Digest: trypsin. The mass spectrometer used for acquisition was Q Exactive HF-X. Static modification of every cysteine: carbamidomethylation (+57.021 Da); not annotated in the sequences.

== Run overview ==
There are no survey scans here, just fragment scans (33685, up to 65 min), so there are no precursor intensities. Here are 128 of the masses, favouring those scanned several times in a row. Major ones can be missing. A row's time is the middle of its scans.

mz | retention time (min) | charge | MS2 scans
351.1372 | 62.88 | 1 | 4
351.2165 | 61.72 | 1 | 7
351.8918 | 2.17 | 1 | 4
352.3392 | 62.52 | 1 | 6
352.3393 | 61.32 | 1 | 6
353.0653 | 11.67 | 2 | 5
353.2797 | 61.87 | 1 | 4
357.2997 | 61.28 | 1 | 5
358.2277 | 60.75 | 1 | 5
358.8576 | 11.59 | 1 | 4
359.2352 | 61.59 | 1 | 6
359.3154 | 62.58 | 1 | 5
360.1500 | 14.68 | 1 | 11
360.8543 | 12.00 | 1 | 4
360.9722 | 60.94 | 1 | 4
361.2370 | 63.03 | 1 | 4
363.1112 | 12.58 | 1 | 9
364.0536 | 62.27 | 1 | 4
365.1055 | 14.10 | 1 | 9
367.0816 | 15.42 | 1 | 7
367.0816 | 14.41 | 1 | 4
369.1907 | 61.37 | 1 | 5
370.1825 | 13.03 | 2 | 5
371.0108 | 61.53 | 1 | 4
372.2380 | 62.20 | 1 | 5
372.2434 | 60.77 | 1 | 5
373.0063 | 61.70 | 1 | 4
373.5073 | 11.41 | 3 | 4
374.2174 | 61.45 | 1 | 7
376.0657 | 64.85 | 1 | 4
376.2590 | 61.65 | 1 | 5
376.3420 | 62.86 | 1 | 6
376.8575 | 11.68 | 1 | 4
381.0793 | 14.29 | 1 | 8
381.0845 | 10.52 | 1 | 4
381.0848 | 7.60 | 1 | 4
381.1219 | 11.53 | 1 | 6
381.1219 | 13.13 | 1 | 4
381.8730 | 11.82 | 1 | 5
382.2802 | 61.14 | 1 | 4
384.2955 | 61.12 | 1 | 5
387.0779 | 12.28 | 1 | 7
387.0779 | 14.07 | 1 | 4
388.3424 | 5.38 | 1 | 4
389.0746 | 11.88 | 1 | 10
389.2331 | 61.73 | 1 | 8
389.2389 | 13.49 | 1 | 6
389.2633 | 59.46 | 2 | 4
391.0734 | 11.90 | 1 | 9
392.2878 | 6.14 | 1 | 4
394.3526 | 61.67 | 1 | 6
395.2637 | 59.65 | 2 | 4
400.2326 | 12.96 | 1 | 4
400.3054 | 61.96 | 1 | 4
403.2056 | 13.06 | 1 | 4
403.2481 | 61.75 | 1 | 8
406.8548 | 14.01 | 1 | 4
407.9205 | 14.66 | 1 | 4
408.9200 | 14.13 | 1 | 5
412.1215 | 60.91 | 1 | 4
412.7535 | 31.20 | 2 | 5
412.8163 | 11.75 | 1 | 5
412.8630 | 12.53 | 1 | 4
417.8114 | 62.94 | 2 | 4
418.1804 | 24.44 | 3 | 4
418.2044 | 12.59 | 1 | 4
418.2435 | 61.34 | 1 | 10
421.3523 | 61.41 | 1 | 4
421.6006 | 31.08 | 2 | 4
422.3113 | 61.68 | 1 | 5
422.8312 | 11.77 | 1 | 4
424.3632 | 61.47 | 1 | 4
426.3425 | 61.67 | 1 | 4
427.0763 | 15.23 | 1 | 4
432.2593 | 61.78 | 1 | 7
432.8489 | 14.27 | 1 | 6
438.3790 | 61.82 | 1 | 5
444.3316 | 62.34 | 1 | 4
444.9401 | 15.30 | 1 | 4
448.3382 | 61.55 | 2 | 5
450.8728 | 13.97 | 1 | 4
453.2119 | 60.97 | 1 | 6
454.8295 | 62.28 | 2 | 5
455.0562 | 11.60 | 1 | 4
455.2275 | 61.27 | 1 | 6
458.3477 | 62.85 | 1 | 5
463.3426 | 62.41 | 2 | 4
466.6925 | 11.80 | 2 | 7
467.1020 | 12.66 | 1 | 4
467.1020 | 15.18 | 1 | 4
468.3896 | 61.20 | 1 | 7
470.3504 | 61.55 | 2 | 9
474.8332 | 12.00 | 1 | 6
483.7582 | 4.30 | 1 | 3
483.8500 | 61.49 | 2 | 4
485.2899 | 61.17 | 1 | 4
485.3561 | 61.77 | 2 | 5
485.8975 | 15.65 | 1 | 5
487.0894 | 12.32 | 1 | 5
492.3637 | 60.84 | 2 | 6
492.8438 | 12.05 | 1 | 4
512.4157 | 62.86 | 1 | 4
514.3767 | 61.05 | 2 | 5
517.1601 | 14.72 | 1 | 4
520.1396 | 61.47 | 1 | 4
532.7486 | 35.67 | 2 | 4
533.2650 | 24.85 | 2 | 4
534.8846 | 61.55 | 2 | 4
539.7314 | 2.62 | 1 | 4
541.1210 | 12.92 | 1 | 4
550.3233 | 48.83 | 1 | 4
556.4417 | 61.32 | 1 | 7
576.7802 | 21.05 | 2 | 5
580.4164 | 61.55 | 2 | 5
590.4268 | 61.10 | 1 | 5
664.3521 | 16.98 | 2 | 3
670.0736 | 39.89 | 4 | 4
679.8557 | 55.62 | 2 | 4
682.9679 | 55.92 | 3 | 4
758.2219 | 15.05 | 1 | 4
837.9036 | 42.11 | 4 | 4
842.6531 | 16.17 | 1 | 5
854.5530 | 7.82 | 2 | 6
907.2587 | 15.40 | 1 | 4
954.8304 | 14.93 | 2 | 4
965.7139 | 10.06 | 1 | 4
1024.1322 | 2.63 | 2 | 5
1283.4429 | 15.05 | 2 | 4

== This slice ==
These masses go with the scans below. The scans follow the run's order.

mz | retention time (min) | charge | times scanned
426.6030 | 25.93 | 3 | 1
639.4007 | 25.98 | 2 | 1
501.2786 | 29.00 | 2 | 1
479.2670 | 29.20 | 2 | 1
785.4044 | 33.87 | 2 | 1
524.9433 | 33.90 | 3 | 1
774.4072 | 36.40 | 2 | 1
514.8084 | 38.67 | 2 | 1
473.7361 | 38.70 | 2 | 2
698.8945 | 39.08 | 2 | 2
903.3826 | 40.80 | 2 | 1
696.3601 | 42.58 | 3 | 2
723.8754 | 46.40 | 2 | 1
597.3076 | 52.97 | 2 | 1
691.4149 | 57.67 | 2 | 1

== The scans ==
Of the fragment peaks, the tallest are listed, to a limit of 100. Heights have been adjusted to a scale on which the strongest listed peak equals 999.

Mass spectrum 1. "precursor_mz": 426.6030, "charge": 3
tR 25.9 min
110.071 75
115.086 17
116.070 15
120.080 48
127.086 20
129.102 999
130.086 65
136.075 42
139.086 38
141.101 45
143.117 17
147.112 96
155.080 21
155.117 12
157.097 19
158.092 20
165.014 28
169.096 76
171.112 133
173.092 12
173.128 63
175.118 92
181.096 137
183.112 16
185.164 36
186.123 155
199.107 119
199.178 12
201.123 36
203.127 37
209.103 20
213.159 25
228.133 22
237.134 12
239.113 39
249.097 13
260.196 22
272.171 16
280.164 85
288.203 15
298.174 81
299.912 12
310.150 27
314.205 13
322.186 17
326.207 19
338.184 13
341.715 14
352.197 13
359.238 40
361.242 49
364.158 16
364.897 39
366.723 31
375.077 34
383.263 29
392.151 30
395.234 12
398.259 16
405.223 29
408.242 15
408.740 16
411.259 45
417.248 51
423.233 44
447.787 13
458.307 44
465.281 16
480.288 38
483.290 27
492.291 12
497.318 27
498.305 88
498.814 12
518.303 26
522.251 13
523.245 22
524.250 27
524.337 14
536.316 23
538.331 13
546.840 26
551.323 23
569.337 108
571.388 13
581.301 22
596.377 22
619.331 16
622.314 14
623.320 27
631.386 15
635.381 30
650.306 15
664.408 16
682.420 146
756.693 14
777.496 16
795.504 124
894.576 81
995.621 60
What each peak is:
  129.102 y1-18
  186.123 b2
  682.420 y6
  795.504 y7
  569.337 y5
  147.112 y1
  498.305 y4
  280.164 internal PTV-18
  298.174 internal PTV
  894.576 y8
  169.096 b2-17
  110.071 immonium H
  130.086 y1-17
  995.621 y9
  361.242 y3
  411.259 internal PTVI
  423.233 internal LAHT
  364.897 y10(3+)
  480.288 y4-18
  310.150 internal AHT
  483.290 b5
  546.840 y10(2+)
  551.323 y5-18
  596.377 b6
  260.196 y2
  322.186 internal LAH
  398.259 y7(2+)
  777.496 y7-18
  664.408 y6-18
  465.281 b5-18
  341.715 y6(2+)
  352.197 internal HTI
  314.205 internal TVI
  538.331 y10-17(2+)
  447.787 y8(2+)
Candidate: GKPTVILAHTIK
Est. probability: 0.99

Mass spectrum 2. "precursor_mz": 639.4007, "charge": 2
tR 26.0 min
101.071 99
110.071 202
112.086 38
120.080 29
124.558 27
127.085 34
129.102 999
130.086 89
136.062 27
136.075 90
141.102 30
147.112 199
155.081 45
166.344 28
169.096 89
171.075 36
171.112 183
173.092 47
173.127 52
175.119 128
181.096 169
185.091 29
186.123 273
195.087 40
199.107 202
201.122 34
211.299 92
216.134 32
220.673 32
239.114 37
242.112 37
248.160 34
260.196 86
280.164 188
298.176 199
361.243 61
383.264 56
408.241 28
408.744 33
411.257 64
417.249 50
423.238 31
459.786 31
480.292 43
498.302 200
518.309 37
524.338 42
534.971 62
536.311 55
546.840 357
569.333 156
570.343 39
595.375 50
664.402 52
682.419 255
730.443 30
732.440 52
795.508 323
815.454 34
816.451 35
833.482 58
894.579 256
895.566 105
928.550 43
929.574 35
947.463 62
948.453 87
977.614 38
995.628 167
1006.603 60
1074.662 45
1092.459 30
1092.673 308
Same neutral mass as scan 1, at another charge and at about the same time. The peaks in common include that scan's y3, y4, y5, y6, y7, y8, y9 and y10(2+).
What each peak is:
  129.102 y1-18
  546.840 y10(2+)
  795.508 y7
  1092.673 y10
  186.123 b2
  894.579 y8
  682.419 y6
  110.071 immonium H
  199.107 internal PT
  498.302 y4
  298.176 internal PTV
  147.112 y1
  280.164 internal PTV-18
  171.112 internal PT-28
  181.096 internal PT-18
  995.628 y9
  569.333 y5
  130.086 y1-17
  169.096 b2-17
  260.196 y2
  411.257 internal PTVI
  361.243 y3
  173.127 internal TV-28
  595.375 internal PTVILA
  1074.662 y10-18
  480.292 y4-18
  977.614 y9-18
  239.114 internal HT
  201.122 internal TV
Candidate: GKPTVILAHTIK
Est. probability: 0.99

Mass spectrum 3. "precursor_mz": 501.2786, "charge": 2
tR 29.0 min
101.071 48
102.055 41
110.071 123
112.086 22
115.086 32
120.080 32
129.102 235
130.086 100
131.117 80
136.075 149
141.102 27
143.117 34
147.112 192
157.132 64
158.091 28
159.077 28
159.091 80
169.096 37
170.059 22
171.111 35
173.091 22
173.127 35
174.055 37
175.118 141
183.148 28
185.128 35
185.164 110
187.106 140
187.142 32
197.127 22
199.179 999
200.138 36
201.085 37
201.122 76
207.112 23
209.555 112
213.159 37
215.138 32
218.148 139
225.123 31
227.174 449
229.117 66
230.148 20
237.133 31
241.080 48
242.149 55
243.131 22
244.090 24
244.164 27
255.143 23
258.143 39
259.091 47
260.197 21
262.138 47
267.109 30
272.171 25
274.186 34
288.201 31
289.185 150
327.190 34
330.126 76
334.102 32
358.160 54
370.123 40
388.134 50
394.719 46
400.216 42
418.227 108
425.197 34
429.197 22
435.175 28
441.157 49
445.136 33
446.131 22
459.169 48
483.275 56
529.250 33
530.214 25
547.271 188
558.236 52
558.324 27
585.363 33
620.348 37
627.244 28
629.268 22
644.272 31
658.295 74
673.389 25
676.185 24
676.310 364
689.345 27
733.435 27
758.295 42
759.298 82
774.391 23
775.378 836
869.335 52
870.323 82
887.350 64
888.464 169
What each peak is:
  199.179 a2
  775.378 y7
  227.174 b2
  676.310 y6
  129.102 y1-18
  147.112 y1
  547.271 y5
  888.464 y8
  289.185 y3
  218.148 y2
  185.164 internal LV-28
  418.227 y4
  130.086 y1-17
  201.122 y2-17
  330.126 internal EEA
  658.295 y6-18
  229.117 internal VE
  358.160 internal VEE
  388.134 internal EEE
  241.080 internal EE-18
  459.169 internal EEEA
  259.091 internal EE
  400.216 y4-18
  102.055 immonium E
  370.123 internal EEE-18
  213.159 internal LV
  201.085 internal EA
  200.138 y2-18
  173.091 internal EA-28
Candidate: LLVEEEAAK
Est. probability: 0.99

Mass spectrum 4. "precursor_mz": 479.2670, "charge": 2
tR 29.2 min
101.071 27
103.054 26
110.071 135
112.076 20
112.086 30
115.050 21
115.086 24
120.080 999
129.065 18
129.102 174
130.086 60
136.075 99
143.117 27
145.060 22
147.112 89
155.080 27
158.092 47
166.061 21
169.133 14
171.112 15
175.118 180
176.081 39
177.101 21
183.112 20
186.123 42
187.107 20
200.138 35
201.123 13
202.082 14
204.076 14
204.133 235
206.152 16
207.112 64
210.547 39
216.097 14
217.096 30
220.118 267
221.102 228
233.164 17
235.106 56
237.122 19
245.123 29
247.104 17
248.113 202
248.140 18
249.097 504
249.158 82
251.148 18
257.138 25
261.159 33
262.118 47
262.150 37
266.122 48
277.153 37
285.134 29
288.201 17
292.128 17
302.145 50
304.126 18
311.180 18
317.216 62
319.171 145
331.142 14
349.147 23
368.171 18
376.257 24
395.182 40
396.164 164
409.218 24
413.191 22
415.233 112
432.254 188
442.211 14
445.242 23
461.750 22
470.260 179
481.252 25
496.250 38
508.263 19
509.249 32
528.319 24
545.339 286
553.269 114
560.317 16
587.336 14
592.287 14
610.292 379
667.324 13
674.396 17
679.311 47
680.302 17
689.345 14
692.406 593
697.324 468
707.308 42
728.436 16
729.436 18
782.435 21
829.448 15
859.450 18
What each peak is:
  120.080 immonium F
  692.406 y6
  249.097 b2-17
  545.339 y5
  248.113 b2-18
  432.254 y4
  175.118 y1
  470.260 precursor-18(2+)
  396.164 b3-17
  319.171 y3
  110.071 immonium H
  415.233 y7(2+)
  302.145 y3-17
  266.122 b2
  158.092 y1-17
  395.182 b3-18
  262.150 y2
  261.159 internal FL
  509.249 b4-17
  112.086 immonium R-17
  245.123 y2-17
  285.134 internal HF
  101.071 a1
  143.117 internal LG-28
  257.138 internal HF-28
  413.191 b3
  145.060 internal GS
  508.263 b4-18
  311.180 b5-18(2+)
  233.164 internal FL-28
  674.396 y6-18
  171.112 internal LG
Candidate: QHFLLGSR
Est. probability: 0.99

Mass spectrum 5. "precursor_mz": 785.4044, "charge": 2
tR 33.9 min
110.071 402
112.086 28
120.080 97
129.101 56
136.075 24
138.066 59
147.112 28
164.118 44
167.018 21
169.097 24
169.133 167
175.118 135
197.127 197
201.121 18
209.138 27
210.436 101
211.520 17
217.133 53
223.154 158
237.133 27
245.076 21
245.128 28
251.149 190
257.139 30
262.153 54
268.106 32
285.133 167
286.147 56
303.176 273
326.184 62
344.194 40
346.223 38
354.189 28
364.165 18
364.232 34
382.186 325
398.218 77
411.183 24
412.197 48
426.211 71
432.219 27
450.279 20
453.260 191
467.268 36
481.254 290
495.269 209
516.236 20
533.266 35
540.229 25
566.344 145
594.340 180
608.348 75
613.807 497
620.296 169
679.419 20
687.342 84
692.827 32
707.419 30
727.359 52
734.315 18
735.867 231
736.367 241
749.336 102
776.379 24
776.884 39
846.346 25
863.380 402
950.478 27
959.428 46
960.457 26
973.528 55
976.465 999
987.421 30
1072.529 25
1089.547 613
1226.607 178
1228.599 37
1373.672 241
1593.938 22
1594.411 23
What each peak is:
  976.465 y8
  1089.547 y9
  613.807 y10(2+)
  110.071 immonium H
  863.380 y7
  382.186 internal PFH
  481.254 b4
  303.176 y2
  1373.672 y11
  736.367 y12(2+) iso1
  735.867 y12(2+)
  495.269 internal PFHI
  197.127 b2
  453.260 a4
  251.149 internal HI
  594.340 b5
  1226.607 y10
  620.296 y5
  285.133 internal FH
  169.133 a2
  223.154 internal HI-28
  566.344 a5
  175.118 y1
  749.336 y6
  120.080 immonium F
  687.342 y11(2+)
  398.218 internal FHI
  326.184 b3-18
  286.147 y2-17
  217.133 internal PF-28
  727.359 y12-17(2+)
  344.194 b3
  776.884 precursor-17(2+)
  533.266 y4
  364.232 internal HII
  257.139 internal FH-28
  707.419 b6
  245.128 internal PF
  112.086 immonium R-17
  432.219 y3
  1072.529 y9-17
  516.236 y4-17
Candidate: VPFHIINESTEQR
Est. probability: 0.99

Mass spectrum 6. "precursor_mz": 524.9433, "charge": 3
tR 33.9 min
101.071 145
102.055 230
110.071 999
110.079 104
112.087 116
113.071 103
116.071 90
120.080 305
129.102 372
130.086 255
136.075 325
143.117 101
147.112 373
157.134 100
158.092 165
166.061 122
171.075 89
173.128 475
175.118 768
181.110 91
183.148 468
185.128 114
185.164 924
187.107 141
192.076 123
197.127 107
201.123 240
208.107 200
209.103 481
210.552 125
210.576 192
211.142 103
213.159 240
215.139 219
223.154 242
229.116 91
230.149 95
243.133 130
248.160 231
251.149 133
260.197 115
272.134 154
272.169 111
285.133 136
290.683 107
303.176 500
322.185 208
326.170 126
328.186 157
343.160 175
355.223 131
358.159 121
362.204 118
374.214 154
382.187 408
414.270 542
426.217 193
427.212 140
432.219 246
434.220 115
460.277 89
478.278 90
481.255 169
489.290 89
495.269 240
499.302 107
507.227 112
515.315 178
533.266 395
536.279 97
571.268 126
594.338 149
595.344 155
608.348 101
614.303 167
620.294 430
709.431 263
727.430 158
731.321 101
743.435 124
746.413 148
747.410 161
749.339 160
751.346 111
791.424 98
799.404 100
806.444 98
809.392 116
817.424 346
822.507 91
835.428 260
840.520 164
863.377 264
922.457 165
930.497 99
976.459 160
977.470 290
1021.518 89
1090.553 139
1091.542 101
What each peak is:
  110.071 immonium H
  175.118 y1
  303.176 y2
  620.294 y5
  382.187 internal PFH
  533.266 y4
  120.080 immonium F
  977.470 y8 iso1
  863.377 y7
  432.219 y3
  495.269 internal PFHI
  102.055 immonium E
  481.255 b4
  158.092 y1-17
  976.459 y8
  749.339 y6
  595.344 b5 iso1
  594.338 b5
  101.071 immonium Q
  112.087 immonium R-17
  197.127 b2
  608.348 internal PFHII
  478.278 internal HIIN
Candidate: VPFHIINESTEQR at M+3
Est. probability: 0.99

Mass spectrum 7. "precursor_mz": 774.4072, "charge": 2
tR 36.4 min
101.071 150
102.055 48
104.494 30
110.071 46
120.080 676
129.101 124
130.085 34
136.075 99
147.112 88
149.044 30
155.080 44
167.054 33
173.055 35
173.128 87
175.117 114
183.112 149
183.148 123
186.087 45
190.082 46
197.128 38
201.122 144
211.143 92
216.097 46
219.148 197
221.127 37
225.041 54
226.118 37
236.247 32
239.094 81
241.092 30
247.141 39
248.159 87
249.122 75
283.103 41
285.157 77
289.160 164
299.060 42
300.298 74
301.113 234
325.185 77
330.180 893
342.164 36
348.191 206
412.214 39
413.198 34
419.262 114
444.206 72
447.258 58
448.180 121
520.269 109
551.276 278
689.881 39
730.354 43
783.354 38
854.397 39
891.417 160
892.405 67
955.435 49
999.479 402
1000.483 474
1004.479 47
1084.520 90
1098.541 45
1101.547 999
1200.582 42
What each peak is:
  1101.547 y10
  330.180 b3-18
  120.080 immonium F
  551.276 y10(2+)
  348.191 b3
  219.148 internal FV-28
  891.417 y8
  101.071 immonium Q
  183.112 b2-18
  201.122 b2
  129.101 y1-18
  183.148 internal PI-28
  419.262 a4
  520.269 y5
  211.143 internal PI
  1084.520 y10-17
  147.112 y1
  248.159 y2
  173.128 a2
  325.185 internal PIN
  249.122 internal TF
  447.258 b4
  102.055 immonium E
  1098.541 b10-17
  186.087 internal NA
  247.141 internal FV
  197.128 internal VP
  221.127 internal TF-28
  130.085 y1-17
Candidate: VTFVPINQESNATK
Est. probability: 0.95

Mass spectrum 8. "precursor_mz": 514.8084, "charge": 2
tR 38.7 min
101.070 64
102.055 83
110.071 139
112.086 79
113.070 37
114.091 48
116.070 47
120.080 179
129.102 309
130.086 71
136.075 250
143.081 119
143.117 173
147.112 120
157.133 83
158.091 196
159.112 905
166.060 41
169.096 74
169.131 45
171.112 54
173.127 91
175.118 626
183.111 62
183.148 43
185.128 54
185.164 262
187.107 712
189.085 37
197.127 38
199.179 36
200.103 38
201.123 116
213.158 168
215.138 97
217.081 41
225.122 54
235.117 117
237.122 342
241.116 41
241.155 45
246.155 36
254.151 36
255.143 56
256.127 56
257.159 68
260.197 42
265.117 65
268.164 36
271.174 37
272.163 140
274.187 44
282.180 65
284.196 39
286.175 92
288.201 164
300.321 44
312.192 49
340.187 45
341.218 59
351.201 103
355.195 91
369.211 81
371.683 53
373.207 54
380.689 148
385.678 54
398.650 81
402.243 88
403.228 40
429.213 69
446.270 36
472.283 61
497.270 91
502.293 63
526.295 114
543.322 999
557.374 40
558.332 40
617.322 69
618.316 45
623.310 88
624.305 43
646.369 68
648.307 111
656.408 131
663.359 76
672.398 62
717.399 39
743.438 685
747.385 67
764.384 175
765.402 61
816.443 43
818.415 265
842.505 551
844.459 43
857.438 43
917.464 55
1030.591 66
What each peak is:
  543.322 y5
  159.112 a2
  187.107 b2
  743.438 y7
  175.118 y1
  842.505 y8
  158.091 y1-17
  288.201 y2
  272.163 y5(2+)
  656.408 y6
  201.123 internal SL
  526.295 y5-17
  286.175 b3
  173.127 internal SL-28
  355.195 b4-18
  369.211 internal SLPA
  112.086 immonium R-17
  169.096 b2-18
  282.180 internal LPA
  183.111 internal SL-18
  256.127 internal PAS
  373.207 b4
  271.174 y2-17
  268.164 b3-18
  446.270 y4
Candidate: SVVSLPASIR
Est. probability: 0.99
Probably co-isolated: LVAVMDNLR/2 at m/z 515.79, with b2 213.158, b3 284.196, y3 402.243, y5 648.307, y7 818.415

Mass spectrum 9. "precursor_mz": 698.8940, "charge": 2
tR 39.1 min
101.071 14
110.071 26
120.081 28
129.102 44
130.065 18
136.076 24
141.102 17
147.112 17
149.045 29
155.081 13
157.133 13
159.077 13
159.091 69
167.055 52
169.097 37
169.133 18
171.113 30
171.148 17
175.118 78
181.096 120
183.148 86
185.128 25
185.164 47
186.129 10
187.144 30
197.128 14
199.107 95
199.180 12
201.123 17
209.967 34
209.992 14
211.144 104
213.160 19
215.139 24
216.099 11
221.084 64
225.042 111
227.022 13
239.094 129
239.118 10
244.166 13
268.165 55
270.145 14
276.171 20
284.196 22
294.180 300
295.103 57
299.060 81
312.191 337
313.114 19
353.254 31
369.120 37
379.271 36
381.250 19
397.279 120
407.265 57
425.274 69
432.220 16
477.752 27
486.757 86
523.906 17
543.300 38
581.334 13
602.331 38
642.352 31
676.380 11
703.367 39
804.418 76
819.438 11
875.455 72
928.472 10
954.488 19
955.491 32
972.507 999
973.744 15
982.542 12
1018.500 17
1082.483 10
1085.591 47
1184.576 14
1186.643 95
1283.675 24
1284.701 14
What each peak is:
  972.507 y9
  312.191 b3
  294.180 b3-18
  181.096 internal PT-18
  397.279 a4
  211.144 b2
  1186.643 y11
  199.107 internal PT
  183.148 a2
  486.757 y9(2+)
  175.118 y1
  804.418 y7
  875.455 y8
  425.274 b4
  407.265 b4-18
  1085.591 y10
  703.367 y6
  543.300 y10(2+)
  169.097 internal PA
  642.352 y12(2+)
  187.144 internal TL-28
  171.113 internal GI
  477.752 y9-18(2+)
  215.139 internal TL
  284.196 a3
  954.488 y9-18
  141.102 internal PA-28
  432.220 y3
  197.128 internal TL-18
  101.071 immonium Q
  270.145 internal PAT
  159.077 internal TG
Candidate: LPTLPATTGIQER
Est. probability: 0.99

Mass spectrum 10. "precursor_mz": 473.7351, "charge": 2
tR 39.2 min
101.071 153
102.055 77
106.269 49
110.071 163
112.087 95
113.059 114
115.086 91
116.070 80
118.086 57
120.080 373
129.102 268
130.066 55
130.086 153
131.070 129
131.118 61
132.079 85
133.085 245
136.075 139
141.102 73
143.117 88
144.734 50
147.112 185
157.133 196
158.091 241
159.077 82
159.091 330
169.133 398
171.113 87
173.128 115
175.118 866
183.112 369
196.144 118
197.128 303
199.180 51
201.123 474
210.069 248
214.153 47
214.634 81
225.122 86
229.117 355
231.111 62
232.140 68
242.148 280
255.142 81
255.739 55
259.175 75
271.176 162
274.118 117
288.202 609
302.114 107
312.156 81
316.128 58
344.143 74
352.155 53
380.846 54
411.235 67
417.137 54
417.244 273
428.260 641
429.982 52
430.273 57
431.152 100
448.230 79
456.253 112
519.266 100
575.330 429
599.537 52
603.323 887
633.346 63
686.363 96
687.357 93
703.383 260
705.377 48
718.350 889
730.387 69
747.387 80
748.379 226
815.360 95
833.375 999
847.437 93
What each peak is:
  833.375 y6
  718.350 y5
  603.323 y4
  175.118 y1
  288.202 y2
  201.123 a2
  229.117 b2
  159.091 immonium W
  417.244 y3
  158.091 y1-17
  271.176 y2-17
  274.118 internal DW-28
  302.114 internal DW
  431.152 internal DWE
  112.087 immonium R-17
  815.360 y6-18
  102.055 immonium E
  344.143 b3
  316.128 internal WE
  417.137 internal DDW
Candidate: LDDWELR
Est. probability: 0.99

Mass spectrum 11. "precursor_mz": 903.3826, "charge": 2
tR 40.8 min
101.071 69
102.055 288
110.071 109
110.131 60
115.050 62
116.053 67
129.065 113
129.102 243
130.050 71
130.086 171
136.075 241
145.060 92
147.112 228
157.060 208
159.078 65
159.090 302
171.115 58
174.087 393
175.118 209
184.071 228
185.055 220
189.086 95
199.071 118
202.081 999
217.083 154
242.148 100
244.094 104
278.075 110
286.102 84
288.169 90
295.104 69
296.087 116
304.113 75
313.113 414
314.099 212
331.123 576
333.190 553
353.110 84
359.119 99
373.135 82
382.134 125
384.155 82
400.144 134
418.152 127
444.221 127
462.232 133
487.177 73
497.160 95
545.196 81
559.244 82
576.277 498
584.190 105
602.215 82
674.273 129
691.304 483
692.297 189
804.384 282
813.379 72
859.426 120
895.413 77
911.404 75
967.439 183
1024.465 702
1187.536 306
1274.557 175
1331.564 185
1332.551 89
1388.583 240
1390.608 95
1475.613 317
What each peak is:
  202.081 b2
  1024.465 y8
  331.123 b3
  333.190 y2
  576.277 y4
  691.304 y5
  313.113 b3-18
  174.087 a2
  1475.613 y13
  1187.536 y9
  159.090 immonium W
  102.055 immonium E
  804.384 y6
  129.102 y1-18
  136.075 immonium Y
  1388.583 y12
  147.112 y1
  184.071 b2-18
  185.055 b2-17
  314.099 b3-17
  1331.564 y11
  967.439 y7
  1274.557 y10
  130.086 y1-17
  217.083 internal SE
  400.144 b4-18
  462.232 y3
  674.273 y5-17
  418.152 b4
  444.221 y3-18
  199.071 internal SE-18
  359.119 internal DNE
  189.086 internal SE-28
  145.060 internal SG
  286.102 internal SES-18
  384.155 internal YGY
  559.244 y4-17
  545.196 internal DNEW
  304.113 internal SES
  115.050 internal GG
Candidate: NSESGGSYGYLDNEWK
Est. probability: 0.99

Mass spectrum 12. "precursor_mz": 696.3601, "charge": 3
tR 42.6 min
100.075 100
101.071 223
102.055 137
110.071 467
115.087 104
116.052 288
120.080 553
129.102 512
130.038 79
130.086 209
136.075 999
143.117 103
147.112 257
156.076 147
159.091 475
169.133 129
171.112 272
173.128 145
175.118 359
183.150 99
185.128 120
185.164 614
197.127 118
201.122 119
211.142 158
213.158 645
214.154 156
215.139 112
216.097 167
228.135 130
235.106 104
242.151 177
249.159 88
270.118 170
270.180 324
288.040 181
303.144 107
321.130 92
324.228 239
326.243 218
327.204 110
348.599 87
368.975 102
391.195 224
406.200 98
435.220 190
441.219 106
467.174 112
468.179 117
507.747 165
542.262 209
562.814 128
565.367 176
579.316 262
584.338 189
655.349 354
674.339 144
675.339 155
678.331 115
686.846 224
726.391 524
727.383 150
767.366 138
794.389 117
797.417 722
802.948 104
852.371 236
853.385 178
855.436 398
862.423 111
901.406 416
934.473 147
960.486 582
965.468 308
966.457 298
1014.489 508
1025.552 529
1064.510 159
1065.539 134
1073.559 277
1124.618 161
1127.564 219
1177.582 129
What each peak is:
  136.075 immonium Y
  797.417 y7
  960.486 y8
  726.391 y6
  129.102 a2
  1014.489 b10
  110.071 immonium H
  901.406 b9
  175.118 y1
  655.349 y5
  1073.559 y9
  391.195 internal GGYL
  101.071 immonium Q
  1127.564 b11
  542.262 y4
  216.097 internal TGG
  507.747 b10(2+)
  102.055 immonium E
  441.219 y3
Candidate: GVQHTTGGYLLYAALTHER
Est. probability: 0.99

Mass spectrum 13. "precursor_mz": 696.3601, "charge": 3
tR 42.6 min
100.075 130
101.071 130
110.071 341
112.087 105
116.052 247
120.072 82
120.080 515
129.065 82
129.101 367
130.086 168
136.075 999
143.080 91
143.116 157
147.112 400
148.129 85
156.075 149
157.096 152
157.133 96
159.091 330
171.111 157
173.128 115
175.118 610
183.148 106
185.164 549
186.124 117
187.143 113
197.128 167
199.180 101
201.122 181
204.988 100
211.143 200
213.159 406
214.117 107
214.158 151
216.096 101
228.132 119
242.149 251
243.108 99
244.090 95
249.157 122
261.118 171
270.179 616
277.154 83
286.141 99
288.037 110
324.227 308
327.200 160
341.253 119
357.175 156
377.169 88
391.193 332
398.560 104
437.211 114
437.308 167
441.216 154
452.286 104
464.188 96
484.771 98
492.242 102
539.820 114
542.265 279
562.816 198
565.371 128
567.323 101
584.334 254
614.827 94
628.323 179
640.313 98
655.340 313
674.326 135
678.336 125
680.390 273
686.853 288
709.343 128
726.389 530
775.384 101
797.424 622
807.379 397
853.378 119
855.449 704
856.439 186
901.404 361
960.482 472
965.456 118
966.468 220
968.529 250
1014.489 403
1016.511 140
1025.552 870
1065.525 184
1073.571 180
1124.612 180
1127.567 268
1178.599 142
The same precursor as scan 12 and at about the same time. Recurring here: scan 12's y1, y3, y4, y5, y6, y7, y8 and y9.
What each peak is:
  136.075 immonium Y
  797.424 y7
  175.118 y1
  726.389 y6
  960.482 y8
  1014.489 b10
  129.101 a2
  901.404 b9
  110.071 immonium H
  391.193 internal GGYL
  655.340 y5
  542.265 y4
  1127.567 b11
  1073.571 y9
  441.216 y3
  157.096 b2
  101.071 immonium Q
  112.087 immonium R-17
  216.096 internal TGG
Candidate: GVQHTTGGYLLYAALTHER
Est. probability: 0.99

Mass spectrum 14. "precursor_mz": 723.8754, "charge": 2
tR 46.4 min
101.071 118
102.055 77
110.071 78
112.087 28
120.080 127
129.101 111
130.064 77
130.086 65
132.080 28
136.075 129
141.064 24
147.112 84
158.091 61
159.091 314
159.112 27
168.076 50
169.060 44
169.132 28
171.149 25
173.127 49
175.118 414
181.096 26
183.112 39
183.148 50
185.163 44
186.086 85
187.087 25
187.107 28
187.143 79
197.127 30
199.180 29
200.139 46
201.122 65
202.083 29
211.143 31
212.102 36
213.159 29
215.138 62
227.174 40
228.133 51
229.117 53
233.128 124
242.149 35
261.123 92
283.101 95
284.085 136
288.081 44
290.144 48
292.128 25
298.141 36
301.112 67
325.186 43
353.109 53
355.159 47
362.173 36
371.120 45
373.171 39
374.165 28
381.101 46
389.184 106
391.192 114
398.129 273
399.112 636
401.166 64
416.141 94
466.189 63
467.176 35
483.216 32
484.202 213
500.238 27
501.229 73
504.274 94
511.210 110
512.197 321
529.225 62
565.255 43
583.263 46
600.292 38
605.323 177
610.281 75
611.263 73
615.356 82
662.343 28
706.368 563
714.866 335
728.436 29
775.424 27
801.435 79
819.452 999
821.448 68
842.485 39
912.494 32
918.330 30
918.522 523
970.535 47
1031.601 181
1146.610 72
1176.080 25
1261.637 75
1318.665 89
What each peak is:
  819.452 y7
  399.112 b4-17
  706.368 y6
  918.522 y8
  175.118 y1
  714.866 precursor-18(2+)
  512.197 b5-17
  398.129 b4-18
  1031.601 y9
  605.323 y5
  284.085 b3-17
  101.071 a1
  391.192 y3
  511.210 b5-18
  283.101 b3-18
  504.274 y4
  416.141 b4
  1318.665 y12
  186.086 b2
  801.435 y7-18
  187.143 internal LT-28
  610.281 b6-18
  611.263 b6-17
  501.229 a5
  301.112 b3
  201.122 internal DL-28
  401.166 internal GDDL
  215.138 internal LT
  529.225 b5
  158.091 a2
  229.117 internal DL
  168.076 b2-18
  290.144 y2
  288.081 internal GDD
  169.060 b2-17
  185.163 internal LV-28
  197.127 internal LT-18
  213.159 internal LV
  112.087 immonium R-17
  374.165 y3-17
Candidate: QGDDLVLTTLTDR
Est. probability: 0.99

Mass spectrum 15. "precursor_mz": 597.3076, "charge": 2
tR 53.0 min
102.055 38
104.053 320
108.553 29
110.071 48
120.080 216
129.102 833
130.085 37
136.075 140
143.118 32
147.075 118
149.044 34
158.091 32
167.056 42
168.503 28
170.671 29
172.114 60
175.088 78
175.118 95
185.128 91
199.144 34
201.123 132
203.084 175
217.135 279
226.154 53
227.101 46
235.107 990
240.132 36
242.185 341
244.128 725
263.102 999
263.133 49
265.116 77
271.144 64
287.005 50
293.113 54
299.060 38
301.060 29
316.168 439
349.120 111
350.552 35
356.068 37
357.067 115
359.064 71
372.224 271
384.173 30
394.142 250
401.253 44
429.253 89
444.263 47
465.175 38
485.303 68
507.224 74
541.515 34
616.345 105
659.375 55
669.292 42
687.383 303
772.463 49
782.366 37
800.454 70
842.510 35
What each peak is:
  263.102 b2
  235.107 a2
  244.128 y2
  316.168 internal MIA
  242.185 internal LK
  104.053 immonium M
  687.383 y6
  372.224 y3
  394.142 b3
  120.080 immonium F
  203.084 internal AM
  147.075 y1
  616.345 y5
  185.128 internal IA
  429.253 internal IAML
  175.088 internal AM-28
  507.224 b4
  485.303 y4
  226.154 internal KP
  444.263 internal AMLK
  227.101 y2-17
Candidate: DFMIAMLKPQ
Est. probability: 0.99

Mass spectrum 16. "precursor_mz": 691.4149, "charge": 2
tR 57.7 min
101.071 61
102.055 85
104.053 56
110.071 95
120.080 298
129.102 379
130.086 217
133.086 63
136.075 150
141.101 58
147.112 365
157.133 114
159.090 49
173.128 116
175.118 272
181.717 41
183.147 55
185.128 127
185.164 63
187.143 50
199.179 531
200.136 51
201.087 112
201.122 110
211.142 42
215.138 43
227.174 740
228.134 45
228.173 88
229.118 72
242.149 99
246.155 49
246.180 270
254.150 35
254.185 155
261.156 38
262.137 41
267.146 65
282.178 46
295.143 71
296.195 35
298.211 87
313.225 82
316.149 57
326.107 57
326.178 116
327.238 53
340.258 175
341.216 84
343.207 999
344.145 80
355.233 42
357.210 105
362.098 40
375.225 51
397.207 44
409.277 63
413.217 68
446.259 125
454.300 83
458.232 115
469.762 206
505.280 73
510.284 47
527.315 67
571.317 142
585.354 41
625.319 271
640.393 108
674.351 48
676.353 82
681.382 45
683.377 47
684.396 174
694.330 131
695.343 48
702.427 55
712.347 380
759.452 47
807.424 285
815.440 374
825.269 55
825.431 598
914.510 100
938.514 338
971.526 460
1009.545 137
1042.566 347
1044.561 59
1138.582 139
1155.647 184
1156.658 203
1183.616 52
What each peak is:
  343.207 y3
  227.174 b2
  199.179 a2
  971.526 y9
  815.440 y7
  1042.566 y10
  175.118 y1
  1156.658 y11 iso1
  1155.647 y11
  340.258 b3
  684.396 y6
  571.317 y5
  326.178 y3-17
  458.232 y4
  914.510 y8
  242.149 internal LAG
  298.211 internal LLA
  341.216 internal LAGV
  104.053 immonium M
  246.155 y2
  228.134 internal AGV
  397.207 internal LDPA
  355.233 internal LLAG
Candidate: LLLAGVMLLDPAR
Est. probability: 0.99

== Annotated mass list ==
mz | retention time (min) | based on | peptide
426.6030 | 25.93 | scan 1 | GKPTVILAHTIK
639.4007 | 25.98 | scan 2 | GKPTVILAHTIK
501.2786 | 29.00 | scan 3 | LLVEEEAAK
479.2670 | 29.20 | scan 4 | QHFLLGSR
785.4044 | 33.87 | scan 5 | VPFHIINESTEQR
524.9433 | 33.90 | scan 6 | VPFHIINESTEQR at M+3
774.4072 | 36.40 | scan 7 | VTFVPINQESNATK
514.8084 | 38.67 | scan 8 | SVVSLPASIR
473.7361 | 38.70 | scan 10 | LDDWELR
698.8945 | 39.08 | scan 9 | LPTLPATTGIQER
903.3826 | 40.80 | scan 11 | NSESGGSYGYLDNEWK
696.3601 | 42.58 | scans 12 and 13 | GVQHTTGGYLLYAALTHER
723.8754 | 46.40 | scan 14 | QGDDLVLTTLTDR
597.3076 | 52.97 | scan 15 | DFMIAMLKPQ
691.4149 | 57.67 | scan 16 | LLLAGVMLLDPAR